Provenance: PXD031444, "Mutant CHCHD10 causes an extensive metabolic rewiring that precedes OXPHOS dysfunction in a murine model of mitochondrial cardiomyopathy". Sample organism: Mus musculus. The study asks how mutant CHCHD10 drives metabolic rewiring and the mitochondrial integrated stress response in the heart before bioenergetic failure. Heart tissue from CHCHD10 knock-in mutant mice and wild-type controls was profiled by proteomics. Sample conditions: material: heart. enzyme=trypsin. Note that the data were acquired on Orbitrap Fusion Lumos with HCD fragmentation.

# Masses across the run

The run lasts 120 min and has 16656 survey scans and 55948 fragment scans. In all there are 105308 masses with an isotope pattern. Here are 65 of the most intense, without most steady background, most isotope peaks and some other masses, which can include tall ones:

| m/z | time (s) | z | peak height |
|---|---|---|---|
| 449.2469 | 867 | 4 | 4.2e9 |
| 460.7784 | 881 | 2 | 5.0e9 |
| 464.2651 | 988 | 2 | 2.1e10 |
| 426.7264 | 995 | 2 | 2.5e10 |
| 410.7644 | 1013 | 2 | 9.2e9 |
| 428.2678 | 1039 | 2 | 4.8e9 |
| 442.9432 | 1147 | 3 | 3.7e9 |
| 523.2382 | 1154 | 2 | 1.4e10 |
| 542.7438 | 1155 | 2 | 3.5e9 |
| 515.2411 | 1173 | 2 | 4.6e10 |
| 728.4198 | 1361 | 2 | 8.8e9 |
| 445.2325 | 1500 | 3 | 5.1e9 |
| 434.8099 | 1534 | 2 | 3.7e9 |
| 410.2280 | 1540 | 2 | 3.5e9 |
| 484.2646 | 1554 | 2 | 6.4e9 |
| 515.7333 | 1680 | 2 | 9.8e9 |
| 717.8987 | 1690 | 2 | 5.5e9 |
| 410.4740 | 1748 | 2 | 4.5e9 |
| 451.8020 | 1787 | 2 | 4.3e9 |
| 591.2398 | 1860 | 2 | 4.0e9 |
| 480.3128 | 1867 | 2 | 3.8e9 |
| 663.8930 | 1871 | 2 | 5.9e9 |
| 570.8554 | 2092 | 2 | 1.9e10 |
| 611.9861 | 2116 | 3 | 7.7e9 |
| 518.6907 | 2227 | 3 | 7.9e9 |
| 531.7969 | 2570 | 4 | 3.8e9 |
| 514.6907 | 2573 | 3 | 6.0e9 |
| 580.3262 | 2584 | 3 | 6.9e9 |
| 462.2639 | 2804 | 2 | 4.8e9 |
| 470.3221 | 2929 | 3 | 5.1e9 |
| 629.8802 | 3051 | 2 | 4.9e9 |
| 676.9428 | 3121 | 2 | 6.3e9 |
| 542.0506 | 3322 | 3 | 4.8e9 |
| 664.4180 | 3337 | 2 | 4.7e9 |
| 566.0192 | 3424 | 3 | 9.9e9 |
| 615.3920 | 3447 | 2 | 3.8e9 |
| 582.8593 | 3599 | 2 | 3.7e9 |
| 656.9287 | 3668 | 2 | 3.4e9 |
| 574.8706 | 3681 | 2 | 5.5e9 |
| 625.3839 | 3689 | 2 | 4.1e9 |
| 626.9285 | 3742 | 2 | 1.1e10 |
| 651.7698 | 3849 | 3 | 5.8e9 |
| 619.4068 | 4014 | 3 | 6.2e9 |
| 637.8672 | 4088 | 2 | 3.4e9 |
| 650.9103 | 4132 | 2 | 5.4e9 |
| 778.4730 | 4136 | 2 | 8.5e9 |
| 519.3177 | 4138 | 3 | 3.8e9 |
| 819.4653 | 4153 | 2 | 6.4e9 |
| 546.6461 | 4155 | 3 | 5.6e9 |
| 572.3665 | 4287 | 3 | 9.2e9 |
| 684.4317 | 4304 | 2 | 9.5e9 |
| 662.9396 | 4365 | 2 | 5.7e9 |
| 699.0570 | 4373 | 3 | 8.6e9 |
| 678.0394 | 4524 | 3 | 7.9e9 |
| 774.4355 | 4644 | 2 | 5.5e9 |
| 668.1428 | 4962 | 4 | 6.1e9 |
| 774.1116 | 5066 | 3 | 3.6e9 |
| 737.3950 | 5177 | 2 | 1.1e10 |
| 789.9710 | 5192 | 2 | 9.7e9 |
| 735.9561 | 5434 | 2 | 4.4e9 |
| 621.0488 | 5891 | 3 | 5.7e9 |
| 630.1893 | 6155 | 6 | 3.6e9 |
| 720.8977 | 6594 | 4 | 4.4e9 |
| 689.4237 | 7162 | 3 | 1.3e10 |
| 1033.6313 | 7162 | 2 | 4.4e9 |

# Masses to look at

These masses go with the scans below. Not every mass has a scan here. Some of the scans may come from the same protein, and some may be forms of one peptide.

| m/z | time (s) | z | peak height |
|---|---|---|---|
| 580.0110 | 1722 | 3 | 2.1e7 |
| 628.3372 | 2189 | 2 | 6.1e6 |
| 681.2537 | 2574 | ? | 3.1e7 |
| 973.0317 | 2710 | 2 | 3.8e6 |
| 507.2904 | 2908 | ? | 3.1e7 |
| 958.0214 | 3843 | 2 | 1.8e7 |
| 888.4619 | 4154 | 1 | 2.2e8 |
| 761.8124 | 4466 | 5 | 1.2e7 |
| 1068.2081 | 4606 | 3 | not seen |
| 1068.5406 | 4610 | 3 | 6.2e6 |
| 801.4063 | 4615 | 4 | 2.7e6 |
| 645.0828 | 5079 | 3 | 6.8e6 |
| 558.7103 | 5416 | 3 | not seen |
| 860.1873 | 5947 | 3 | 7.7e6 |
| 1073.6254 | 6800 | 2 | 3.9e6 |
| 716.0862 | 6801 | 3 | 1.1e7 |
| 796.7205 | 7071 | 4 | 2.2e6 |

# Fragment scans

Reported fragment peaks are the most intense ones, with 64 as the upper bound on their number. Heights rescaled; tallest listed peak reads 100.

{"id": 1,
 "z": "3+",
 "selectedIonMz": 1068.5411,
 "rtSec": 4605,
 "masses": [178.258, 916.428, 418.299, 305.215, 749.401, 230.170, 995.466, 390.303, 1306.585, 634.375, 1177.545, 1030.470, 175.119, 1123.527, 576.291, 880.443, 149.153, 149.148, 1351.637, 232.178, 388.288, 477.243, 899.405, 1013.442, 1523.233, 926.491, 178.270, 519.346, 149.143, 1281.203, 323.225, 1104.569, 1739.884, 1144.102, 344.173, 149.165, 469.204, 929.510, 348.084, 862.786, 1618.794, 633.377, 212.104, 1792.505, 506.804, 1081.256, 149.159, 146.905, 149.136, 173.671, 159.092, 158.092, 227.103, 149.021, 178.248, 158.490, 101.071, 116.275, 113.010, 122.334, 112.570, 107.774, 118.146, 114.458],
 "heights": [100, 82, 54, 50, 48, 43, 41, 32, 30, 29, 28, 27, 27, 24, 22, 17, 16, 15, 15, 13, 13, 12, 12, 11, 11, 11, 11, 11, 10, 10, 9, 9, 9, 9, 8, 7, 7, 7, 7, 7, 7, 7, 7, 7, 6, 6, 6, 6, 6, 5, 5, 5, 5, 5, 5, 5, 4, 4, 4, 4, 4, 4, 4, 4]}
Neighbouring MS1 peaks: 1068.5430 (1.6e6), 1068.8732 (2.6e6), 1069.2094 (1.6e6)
Sequence: (tmtpro)-ITDDMDQVELK(tmtpro)EFNPNEQSWR as its M+1 isotope
Conf.: almost certain
From: DnaJ homolog subfamily A member 4 (Dnaja4, Q9JMC3)
Peak identities: 101.071 imm. Q | 158.092 y1-NH3 | 159.092 imm. W | 175.119 y1 | 212.104 internal NP | 305.215 tag ion | 344.173 y2-NH3 | 390.303 a1 | 418.299 b1 | 469.204 internal PNEQ | 519.346 b2 | 576.291 y4 | 634.375 b3 | 749.401 b4 | 880.443 b5 | 899.405 y7-NH3 | 916.428 y7 | 926.491 y12++ | 995.466 b6 | 1013.442 y8-NH3 | 1030.470 y8 | 1104.569 y15++ | 1123.527 b7 | 1144.102 b14++ | 1177.545 y9 | 1306.585 y10 | 1351.637 b9

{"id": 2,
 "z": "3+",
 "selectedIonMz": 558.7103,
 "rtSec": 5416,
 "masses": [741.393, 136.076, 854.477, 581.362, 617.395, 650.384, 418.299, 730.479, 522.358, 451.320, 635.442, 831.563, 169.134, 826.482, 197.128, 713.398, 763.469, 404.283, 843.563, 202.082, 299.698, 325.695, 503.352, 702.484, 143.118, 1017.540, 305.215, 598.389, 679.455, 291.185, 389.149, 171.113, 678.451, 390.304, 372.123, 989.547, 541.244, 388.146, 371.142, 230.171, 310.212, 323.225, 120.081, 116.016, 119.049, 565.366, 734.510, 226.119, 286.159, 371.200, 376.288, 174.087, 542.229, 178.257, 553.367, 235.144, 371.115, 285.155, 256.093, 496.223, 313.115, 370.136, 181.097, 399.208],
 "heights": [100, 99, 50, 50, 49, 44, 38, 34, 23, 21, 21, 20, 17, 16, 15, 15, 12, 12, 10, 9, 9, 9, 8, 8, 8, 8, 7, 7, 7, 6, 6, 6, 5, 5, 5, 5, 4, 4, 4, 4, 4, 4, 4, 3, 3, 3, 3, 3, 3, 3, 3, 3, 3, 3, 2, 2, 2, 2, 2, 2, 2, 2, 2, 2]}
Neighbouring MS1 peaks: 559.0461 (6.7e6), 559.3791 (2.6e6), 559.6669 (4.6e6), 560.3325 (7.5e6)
Sequence: (tmtpro)-VVNIIPVIAK(tmtpro)
Conf.: almost certain
From: Neuronal-specific septin-3 (Septin3, Q9Z1S5)
Peak identities: 305.215 tag ion | 310.212 internal IPV | 376.288 a1 | 404.283 b1 | 451.320 y1 | 503.352 b2 | 522.358 y2 | 617.395 b3 | 635.442 y3 | 702.484 a4 | 730.479 b4 | 734.510 y4 | 831.563 y5 | 843.563 b5

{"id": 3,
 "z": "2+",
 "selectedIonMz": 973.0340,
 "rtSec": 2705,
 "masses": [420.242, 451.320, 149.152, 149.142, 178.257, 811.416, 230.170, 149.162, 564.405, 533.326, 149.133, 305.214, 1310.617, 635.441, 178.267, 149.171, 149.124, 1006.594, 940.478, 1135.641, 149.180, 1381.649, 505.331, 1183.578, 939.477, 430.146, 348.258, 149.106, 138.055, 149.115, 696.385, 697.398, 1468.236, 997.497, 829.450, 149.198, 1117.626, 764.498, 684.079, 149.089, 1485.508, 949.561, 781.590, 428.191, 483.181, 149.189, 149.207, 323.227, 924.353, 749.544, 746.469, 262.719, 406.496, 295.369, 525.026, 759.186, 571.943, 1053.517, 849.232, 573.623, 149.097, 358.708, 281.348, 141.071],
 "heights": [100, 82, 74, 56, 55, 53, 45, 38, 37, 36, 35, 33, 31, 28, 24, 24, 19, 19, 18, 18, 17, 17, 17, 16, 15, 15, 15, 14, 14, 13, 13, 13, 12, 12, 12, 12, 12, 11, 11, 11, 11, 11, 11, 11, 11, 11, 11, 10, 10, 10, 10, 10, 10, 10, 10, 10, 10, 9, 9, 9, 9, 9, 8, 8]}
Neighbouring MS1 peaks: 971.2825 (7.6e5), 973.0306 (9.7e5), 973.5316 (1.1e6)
Sequence: (tmtpro)-DIYDQGGEQAIK(tmtpro)
Conf.: almost certain
From: DnaJ homolog subfamily A member 4 (Dnaja4, Q9JMC3)
Peak identities: 305.214 tag ion | 420.242 b1 | 451.320 y1 | 505.331 a2 | 533.326 b2 | 564.405 y2 | 635.441 y3 | 696.385 b3 | 746.469 y4-NH3 | 811.416 b4 | 939.477 b5 | 949.561 y6 | 1006.594 y7 | 1053.517 b7 | 1117.626 y8-NH3 | 1310.617 b9 | 1381.649 b10

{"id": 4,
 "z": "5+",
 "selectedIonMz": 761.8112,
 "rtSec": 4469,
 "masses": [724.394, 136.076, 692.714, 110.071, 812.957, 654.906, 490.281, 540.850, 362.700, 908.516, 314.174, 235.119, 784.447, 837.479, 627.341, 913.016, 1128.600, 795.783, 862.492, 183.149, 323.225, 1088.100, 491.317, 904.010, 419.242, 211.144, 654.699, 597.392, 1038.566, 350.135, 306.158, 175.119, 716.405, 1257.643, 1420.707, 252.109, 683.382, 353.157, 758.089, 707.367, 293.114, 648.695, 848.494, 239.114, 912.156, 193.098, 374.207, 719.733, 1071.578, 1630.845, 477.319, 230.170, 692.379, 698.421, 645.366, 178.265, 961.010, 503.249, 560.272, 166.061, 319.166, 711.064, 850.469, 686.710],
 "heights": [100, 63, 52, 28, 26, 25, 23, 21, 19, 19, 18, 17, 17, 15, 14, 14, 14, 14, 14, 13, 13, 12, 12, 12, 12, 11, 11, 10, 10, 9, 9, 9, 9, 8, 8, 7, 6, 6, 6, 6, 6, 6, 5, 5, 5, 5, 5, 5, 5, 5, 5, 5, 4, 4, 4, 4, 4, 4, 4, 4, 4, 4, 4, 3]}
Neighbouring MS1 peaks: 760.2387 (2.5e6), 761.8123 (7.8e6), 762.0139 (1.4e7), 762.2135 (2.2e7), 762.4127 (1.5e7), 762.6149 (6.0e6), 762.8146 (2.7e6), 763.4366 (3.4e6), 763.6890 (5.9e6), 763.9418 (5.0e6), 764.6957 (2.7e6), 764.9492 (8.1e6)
Sequence: no reliable match

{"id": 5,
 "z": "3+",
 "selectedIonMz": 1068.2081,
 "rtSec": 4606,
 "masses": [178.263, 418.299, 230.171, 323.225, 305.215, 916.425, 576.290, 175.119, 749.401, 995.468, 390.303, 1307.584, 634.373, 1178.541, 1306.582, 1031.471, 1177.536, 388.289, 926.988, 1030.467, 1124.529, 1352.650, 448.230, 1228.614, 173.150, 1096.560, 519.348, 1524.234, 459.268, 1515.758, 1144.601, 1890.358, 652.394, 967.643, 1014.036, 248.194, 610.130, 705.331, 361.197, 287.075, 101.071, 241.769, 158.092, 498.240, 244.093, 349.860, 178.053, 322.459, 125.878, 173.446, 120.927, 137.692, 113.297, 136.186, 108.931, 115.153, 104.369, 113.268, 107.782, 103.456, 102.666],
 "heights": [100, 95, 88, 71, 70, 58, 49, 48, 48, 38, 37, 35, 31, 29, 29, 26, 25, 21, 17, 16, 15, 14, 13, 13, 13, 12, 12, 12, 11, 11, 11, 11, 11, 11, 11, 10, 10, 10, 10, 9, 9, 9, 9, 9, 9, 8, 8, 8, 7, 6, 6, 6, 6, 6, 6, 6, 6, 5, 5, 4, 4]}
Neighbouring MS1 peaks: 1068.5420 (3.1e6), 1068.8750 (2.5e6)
Sequence: (tmtpro)-ITDDMDQVELK(tmtpro)EFNPNEQSWR
Conf.: almost certain
From: DnaJ homolog subfamily A member 4 (Dnaja4, Q9JMC3)
Peak identities: 101.071 imm. Q | 158.092 y1-NH3 | 175.119 y1 | 244.093 internal DQ | 305.215 tag ion | 361.197 y2 | 390.303 a1 | 418.299 b1 | 448.230 y3 | 519.348 b2 | 576.290 y4 | 634.373 b3 | 705.331 y5 | 749.401 b4 | 916.425 y7 | 995.468 b6 | 1030.467 y8 | 1177.536 y9 | 1178.541 y9 M+1 | 1306.582 y10 | 1307.584 y10 M+1

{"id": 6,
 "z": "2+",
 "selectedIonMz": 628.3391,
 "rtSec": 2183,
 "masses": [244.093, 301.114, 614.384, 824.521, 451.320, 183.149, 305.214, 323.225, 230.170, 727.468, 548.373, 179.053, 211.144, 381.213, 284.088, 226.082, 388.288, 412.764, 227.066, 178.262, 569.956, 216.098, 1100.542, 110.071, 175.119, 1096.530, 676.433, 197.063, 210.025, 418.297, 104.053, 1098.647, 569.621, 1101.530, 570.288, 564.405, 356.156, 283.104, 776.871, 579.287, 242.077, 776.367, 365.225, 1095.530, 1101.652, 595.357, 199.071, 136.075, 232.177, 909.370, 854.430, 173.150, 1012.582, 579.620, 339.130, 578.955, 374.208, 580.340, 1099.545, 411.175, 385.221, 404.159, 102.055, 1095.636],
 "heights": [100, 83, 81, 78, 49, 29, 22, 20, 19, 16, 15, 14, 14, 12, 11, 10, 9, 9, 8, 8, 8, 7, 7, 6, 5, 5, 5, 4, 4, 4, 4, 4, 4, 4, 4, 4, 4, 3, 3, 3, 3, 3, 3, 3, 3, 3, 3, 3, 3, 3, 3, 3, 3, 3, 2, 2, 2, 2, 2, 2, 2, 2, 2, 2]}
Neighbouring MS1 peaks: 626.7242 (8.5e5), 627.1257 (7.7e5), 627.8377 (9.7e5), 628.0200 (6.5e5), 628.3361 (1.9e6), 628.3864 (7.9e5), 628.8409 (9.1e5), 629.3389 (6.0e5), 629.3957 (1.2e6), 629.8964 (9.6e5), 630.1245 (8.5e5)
Sequence: NEGMPIYK(tmtpro)
Conf.: almost certain
From: DnaJ homolog subfamily A member 4 (Dnaja4, Q9JMC3)
Peak identities: 102.055 imm. E | 104.053 imm. M | 136.075 imm. Y | 183.149 internal PI-CO | 211.144 internal PI | 216.098 a2 | 226.082 b2-H2O | 227.066 b2-NH3 | 244.093 b2 | 283.104 b3-H2O | 284.088 b3-NH3 | 301.114 b3 | 305.214 tag ion | 374.208 internal PIY | 412.764 y4++ | 451.320 y1 | 614.384 y2 | 727.468 y3 | 824.521 y4 | 1012.582 y6

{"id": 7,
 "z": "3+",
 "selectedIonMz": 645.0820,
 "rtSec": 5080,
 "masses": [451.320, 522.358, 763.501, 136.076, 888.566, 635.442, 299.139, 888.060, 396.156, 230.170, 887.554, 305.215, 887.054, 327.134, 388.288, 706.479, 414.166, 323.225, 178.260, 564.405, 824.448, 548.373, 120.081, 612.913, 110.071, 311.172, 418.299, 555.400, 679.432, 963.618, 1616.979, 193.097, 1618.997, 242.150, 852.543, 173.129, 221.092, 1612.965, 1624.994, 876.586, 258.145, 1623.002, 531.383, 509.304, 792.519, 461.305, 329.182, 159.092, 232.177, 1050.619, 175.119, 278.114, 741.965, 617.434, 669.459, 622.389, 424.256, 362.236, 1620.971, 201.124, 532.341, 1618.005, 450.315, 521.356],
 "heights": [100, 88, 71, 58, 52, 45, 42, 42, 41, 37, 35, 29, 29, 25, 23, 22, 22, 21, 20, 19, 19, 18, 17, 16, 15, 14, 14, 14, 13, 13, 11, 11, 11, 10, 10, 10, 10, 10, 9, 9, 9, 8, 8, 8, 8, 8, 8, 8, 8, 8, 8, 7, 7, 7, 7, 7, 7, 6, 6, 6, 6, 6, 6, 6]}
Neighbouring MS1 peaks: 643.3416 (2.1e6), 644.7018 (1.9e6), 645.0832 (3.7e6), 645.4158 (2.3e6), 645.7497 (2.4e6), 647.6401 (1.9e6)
Sequence: (tmtpro)-GFLSDLLK(tmtpro)K(tmtpro)
Conf.: almost certain
From: Calretinin (Calb2, Q08331)
Peak identities: 120.081 imm. F | 305.215 tag ion | 362.236 b1 | 451.320 y1 | 509.304 b2 | 555.400 y4++ | 612.913 y5++ | 622.389 b3 | 741.965 b8++ | 824.448 b5 | 1050.619 b7

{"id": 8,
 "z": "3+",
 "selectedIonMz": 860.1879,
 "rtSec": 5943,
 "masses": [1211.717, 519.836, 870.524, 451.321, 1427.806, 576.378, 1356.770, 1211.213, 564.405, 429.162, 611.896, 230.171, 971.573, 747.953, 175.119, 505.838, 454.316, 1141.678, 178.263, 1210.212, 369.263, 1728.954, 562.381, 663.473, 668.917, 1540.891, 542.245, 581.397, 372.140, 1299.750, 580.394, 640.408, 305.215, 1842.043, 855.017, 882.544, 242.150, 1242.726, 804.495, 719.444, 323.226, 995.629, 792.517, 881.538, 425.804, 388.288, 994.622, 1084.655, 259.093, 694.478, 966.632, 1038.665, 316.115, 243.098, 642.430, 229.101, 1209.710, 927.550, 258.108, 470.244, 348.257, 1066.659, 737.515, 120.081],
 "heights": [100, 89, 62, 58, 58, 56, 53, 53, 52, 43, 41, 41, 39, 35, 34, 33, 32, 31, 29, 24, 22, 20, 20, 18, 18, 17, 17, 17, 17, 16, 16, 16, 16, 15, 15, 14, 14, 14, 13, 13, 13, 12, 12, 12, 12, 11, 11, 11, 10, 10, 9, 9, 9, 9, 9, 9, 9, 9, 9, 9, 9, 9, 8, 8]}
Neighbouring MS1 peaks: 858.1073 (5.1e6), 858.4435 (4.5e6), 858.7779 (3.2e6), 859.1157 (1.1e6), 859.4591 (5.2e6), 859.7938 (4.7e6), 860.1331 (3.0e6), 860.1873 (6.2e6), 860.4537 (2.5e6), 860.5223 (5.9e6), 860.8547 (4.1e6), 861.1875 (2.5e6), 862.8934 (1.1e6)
Sequence: (tmtpro)-K(tmtpro)LGMIAGGTGITPMLQLIR
Conf.: almost certain
From: NADH-cytochrome b5 reductase 1 (Cyb5r1, Q9DB73)
Peak identities: 175.119 y1 | 229.101 internal PM | 242.150 internal LQ | 305.215 tag ion | 369.263 b1++ | 425.804 b2++ | 454.316 b3++ | 470.244 internal PMLQ | 519.836 b4++ | 576.378 b5++ | 611.896 b6++ | 640.408 b7++ | 642.430 y5 | 668.917 b8++ | 719.444 b9++ | 737.515 b1 | 747.953 b10++ | 804.495 b11++ | 855.017 b12++ | 870.524 y7 | 971.573 y8 | 1038.665 b4 | 1084.655 y9 | 1141.678 y10 | 1242.726 y11 | 1299.750 y12 | 1356.770 y13 | 1427.806 y14 | 1540.891 y15 | 1728.954 y17 | 1842.043 y18

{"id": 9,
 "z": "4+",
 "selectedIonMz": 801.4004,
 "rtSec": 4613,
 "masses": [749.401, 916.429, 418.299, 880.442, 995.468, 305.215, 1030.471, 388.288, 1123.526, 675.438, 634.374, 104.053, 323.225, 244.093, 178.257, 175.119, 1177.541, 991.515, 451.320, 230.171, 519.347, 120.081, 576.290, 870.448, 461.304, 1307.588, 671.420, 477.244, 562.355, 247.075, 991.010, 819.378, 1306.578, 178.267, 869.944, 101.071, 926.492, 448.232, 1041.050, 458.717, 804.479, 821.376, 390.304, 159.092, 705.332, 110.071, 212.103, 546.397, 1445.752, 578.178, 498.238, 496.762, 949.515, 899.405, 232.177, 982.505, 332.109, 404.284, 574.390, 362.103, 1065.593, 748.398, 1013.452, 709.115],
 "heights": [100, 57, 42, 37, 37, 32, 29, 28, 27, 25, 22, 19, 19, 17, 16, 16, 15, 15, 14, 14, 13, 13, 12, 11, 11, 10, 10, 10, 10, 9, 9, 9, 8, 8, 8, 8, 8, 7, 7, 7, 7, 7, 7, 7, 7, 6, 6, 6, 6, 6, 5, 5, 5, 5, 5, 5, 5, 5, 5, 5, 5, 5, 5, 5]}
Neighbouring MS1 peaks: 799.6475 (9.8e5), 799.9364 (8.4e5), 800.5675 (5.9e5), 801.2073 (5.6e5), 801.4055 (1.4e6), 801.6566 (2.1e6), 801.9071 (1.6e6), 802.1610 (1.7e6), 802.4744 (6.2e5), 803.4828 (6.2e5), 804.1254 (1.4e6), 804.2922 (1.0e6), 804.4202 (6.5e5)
Same neutral mass as scan 5, in a different charge state and at about the same time. The peaks in common include scan 5's y1, y3, y4, y5, y7, y8, y9 and y10.
Sequence: (tmtpro)-ITDDMDQVELK(tmtpro)EFNPNEQSWR
Conf.: highly likely
From: DnaJ homolog subfamily A member 4 (Dnaja4, Q9JMC3)
Peak identities: 101.071 imm. Q | 104.053 imm. M | 120.081 imm. F | 159.092 imm. W | 175.119 y1 | 212.103 internal NP | 244.093 internal DQ | 247.075 internal DM | 305.215 tag ion | 332.109 internal TDD | 362.103 internal DDM | 390.304 a1 | 418.299 b1 | 448.232 y3 | 458.717 y7++ | 519.347 b2 | 546.397 internal LK(tmtpro) | 562.355 internal K(tmtpro)E | 576.290 y4 | 634.374 b3 | 675.438 internal ELK(tmtpro) | 705.332 y5 | 749.401 b4 | 804.479 internal ELK(tmtpro)E | 819.378 y6 | 869.944 y11++ | 870.448 y11++ M+1 | 880.442 b5 | 899.405 y7-NH3 | 916.429 y7 | 926.492 y12++ | 982.505 y13-NH3++ | 991.010 y13++ | 991.515 y13++ M+1 | 995.468 b6 | 1013.452 y8-NH3 | 1030.471 y8 | 1123.526 b7 | 1177.541 y9 | 1306.578 y10 | 1307.588 y10 M+1

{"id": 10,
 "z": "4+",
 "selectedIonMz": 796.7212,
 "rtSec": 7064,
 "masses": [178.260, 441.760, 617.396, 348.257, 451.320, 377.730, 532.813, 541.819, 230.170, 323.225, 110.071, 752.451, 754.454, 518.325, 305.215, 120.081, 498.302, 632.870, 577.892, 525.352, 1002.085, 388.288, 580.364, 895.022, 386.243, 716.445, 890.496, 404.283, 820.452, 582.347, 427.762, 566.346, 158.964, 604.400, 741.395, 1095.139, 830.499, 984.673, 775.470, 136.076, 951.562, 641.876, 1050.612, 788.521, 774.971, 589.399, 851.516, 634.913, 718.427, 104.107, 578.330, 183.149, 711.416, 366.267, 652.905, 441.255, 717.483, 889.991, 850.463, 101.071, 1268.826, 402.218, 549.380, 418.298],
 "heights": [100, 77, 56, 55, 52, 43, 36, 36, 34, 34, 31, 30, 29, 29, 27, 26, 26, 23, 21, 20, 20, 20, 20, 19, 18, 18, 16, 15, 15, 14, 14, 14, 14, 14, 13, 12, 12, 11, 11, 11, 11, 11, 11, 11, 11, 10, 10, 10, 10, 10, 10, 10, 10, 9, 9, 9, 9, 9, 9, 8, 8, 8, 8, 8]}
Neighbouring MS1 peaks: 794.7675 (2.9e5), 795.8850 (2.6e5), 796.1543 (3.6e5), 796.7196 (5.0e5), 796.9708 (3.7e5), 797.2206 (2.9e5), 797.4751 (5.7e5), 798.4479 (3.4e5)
Sequence: (tmtpro)-NVVHQLSVTLEDLYNGITK(tmtpro)K(tmtpro)
Conf.: almost certain
From: DnaJ homolog subfamily A member 4 (Dnaja4, Q9JMC3)
Peak identities: 101.071 imm. Q | 110.071 imm. H | 136.076 imm. Y | 305.215 tag ion | 377.730 b4++ | 441.760 b5++ | 451.320 y1 | 498.302 b6++ | 518.325 b2 | 532.813 b7-H2O++ | 541.819 b7++ | 549.380 y4++ | 577.892 y5++ | 582.347 b8-H2O++ | 589.399 a3 | 617.396 b3 | 632.870 b9-H2O++ | 634.913 y6++ | 641.876 b9++ | 716.445 y7++ | 754.454 b4 | 820.452 b12++ | 830.499 y9++ | 895.022 y10++ | 951.562 y11++ | 984.673 y3 | 1002.085 y12++ | 1095.139 y14++ | 1268.826 y6

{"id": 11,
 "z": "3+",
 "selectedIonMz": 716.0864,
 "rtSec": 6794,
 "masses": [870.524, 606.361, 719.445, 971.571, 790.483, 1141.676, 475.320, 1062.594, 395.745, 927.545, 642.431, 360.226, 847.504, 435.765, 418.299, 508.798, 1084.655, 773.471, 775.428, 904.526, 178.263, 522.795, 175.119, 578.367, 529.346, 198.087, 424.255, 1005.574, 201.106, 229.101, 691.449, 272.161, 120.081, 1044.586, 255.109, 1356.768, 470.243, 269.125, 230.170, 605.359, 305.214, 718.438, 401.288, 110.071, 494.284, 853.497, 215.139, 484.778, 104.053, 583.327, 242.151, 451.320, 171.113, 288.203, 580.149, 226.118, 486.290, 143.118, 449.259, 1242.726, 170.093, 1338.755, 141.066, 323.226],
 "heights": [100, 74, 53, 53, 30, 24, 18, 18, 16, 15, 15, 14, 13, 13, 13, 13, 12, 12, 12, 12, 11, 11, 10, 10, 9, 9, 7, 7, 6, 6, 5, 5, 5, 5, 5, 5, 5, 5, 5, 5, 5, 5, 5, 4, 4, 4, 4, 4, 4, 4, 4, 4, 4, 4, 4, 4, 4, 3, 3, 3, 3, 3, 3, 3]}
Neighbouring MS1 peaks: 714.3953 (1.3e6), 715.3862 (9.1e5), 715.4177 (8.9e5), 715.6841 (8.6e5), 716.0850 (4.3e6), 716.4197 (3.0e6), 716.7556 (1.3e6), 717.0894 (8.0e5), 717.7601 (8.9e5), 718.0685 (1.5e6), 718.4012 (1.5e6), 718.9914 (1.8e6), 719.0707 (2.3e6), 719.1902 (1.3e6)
Against scan 8, the neutral mass is about 432.30 Da lighter. Shared peaks include scan 8's y1, y5, y7, y8, y9, y10, y11 and y13. Shifted by that mass: that scan's b4 to 606.361 (b3 here).
Sequence: (tmtpro)-LGMIAGGTGITPMLQLIR
Conf.: almost certain
From: NADH-cytochrome b5 reductase 1 (Cyb5r1, Q9DB73) (or a close relative)
Peak identities: 104.053 imm. M | 143.118 internal GI-CO | 171.113 internal GI | 175.119 y1 | 201.106 internal PM-CO | 215.139 internal IT | 229.101 internal PM | 242.151 internal LQ | 272.161 internal TGI | 288.203 y2 | 305.214 tag ion | 401.288 y3 | 418.299 b1 | 435.765 y7++ | 470.243 internal PMLQ | 475.320 b2 | 486.290 y8++ | 529.346 y4 | 578.367 a3 | 583.327 internal PMLQL | 606.361 b3 | 642.431 y5 | 691.449 a4 | 719.445 b4 | 773.471 y6 | 790.483 b5 | 847.504 b6 | 853.497 y7-NH3 | 870.524 y7 | 904.526 b7 | 971.571 y8 | 1005.574 b8 | 1044.586 b9-H2O | 1062.594 b9 | 1084.655 y9 | 1141.676 y10 | 1242.726 y11 | 1338.755 y13-H2O | 1356.768 y13

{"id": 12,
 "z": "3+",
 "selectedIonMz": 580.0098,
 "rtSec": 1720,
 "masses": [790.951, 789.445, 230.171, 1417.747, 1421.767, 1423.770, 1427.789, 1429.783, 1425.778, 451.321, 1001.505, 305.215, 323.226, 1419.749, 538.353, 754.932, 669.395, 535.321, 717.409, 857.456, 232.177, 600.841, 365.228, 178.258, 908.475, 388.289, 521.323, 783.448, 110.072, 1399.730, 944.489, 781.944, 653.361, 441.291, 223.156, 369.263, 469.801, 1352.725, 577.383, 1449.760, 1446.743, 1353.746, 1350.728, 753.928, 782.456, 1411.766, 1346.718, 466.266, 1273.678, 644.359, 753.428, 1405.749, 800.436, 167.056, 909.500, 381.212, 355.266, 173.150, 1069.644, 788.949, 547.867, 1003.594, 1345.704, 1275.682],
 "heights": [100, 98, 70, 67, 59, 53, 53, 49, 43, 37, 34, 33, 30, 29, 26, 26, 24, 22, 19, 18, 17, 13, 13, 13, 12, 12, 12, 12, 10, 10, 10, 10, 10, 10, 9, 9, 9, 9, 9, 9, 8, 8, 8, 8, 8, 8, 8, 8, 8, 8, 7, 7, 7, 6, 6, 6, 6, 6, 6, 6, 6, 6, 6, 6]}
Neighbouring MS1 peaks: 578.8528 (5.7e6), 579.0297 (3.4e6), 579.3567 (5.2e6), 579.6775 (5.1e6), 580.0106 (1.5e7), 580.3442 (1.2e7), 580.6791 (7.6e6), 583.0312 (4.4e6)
Sequence: (tmtpro)-K(tmtpro)GSGMMSK(tmtpro)
Conf.: almost certain
From: Calretinin (Calb2, Q08331)
Peak identities: 305.215 tag ion | 369.263 b1++ | 441.291 b3++ | 451.321 y1 | 469.801 b4++ | 521.323 y2-NH3 | 535.321 b5++ | 538.353 y2 | 600.841 b6++ | 644.359 b7++ | 669.395 y3 | 800.436 y4 | 857.456 y5 | 944.489 y6 | 1001.505 y7 | 1069.644 b5

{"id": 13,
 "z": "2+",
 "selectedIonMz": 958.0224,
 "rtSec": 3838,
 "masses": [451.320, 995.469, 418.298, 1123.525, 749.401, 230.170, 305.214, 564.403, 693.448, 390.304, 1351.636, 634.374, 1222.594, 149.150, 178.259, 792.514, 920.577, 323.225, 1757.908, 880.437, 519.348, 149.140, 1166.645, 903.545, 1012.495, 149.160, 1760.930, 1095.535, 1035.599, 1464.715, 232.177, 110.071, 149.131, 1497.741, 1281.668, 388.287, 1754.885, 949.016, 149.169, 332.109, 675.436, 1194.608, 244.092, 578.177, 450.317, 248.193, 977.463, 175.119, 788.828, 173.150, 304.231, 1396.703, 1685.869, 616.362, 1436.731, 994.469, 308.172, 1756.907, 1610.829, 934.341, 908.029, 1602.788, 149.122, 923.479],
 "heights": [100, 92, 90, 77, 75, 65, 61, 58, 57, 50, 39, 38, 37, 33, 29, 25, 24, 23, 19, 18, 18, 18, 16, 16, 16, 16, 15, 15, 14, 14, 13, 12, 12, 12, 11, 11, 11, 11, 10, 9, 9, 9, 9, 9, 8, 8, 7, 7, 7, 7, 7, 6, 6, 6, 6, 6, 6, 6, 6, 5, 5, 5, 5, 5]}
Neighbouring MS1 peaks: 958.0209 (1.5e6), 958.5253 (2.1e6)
Compared with scan 9, the neutral mass is about 1287.54 Da lighter. The peaks in common include scan 9's b1, b2, b3, b4, b5, b6 and b7.
Sequence: (tmtpro)-ITDDMDQVELK(tmtpro)
Conf.: almost certain
From: DnaJ homolog subfamily A member 4 (Dnaja4, Q9JMC3)
Peak identities: 244.092 internal DQ | 305.214 tag ion | 332.109 internal TDD | 390.304 a1 | 418.298 b1 | 451.320 y1 | 519.348 b2 | 564.403 y2 | 616.362 b3-H2O | 634.374 b3 | 675.436 y3-H2O | 693.448 y3 | 749.401 b4 | 792.514 y4 | 880.437 b5 | 903.545 y5-NH3 | 920.577 y5 | 949.016 p-H2O++ | 977.463 b6-H2O | 995.469 b6 | 1035.599 y6 | 1095.535 a7 | 1123.525 b7 | 1166.645 y7 | 1222.594 b8 | 1281.668 y8 | 1351.636 b9 | 1396.703 y9 | 1436.731 a10 | 1464.715 b10 | 1497.741 y10

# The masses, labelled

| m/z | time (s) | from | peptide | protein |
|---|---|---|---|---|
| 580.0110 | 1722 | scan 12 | (tmtpro)-K(tmtpro)GSGMMSK(tmtpro) | Calb2 |
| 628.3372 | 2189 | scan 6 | NEGMPIYK(tmtpro) | Dnaja4 |
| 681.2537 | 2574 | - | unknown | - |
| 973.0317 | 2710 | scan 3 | (tmtpro)-DIYDQGGEQAIK(tmtpro) | Dnaja4 |
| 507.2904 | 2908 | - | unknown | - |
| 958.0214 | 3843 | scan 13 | (tmtpro)-ITDDMDQVELK(tmtpro) | Dnaja4 |
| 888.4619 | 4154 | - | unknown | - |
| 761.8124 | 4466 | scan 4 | unknown | - |
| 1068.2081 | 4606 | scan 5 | (tmtpro)-ITDDMDQVELK(tmtpro)EFNPNEQSWR | Dnaja4 |
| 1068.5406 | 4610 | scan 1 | (tmtpro)-ITDDMDQVELK(tmtpro)EFNPNEQSWR as its M+1 isotope | Dnaja4 |
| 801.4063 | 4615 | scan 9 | (tmtpro)-ITDDMDQVELK(tmtpro)EFNPNEQSWR | Dnaja4 |
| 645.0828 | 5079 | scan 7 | (tmtpro)-GFLSDLLK(tmtpro)K(tmtpro) | Calb2 |
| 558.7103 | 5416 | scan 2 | (tmtpro)-VVNIIPVIAK(tmtpro) | Septin3 |
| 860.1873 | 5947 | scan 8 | (tmtpro)-K(tmtpro)LGMIAGGTGITPMLQLIR | Cyb5r1 |
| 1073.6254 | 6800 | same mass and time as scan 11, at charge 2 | (tmtpro)-LGMIAGGTGITPMLQLIR | Cyb5r1 (or a close relative) |
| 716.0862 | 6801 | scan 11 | (tmtpro)-LGMIAGGTGITPMLQLIR | Cyb5r1 (or a close relative) |
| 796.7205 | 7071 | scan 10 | (tmtpro)-NVVHQLSVTLEDLYNGITK(tmtpro)K(tmtpro) | Dnaja4 |

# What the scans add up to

- Scans 1, 3, 5, 6, 9, 10 and 13: 5 peptides of DnaJ homolog subfamily A member 4 (Dnaja4, Q9JMC3). These scans cover residues 62-73, 107-126, 306-313 and 355-375 of its 397 residues.
- Scans 7 and 12: 2 peptides of Calretinin (Calb2, Q08331). These scans cover residues 53-60 and 134-142 of its 271 residues.
- Scans 8 and 11: 2 peptides of NADH-cytochrome b5 reductase 1 (Cyb5r1, Q9DB73). These scans cover residues 178-196 of its 305 residues. 1 of the peptides could also come from a close relative.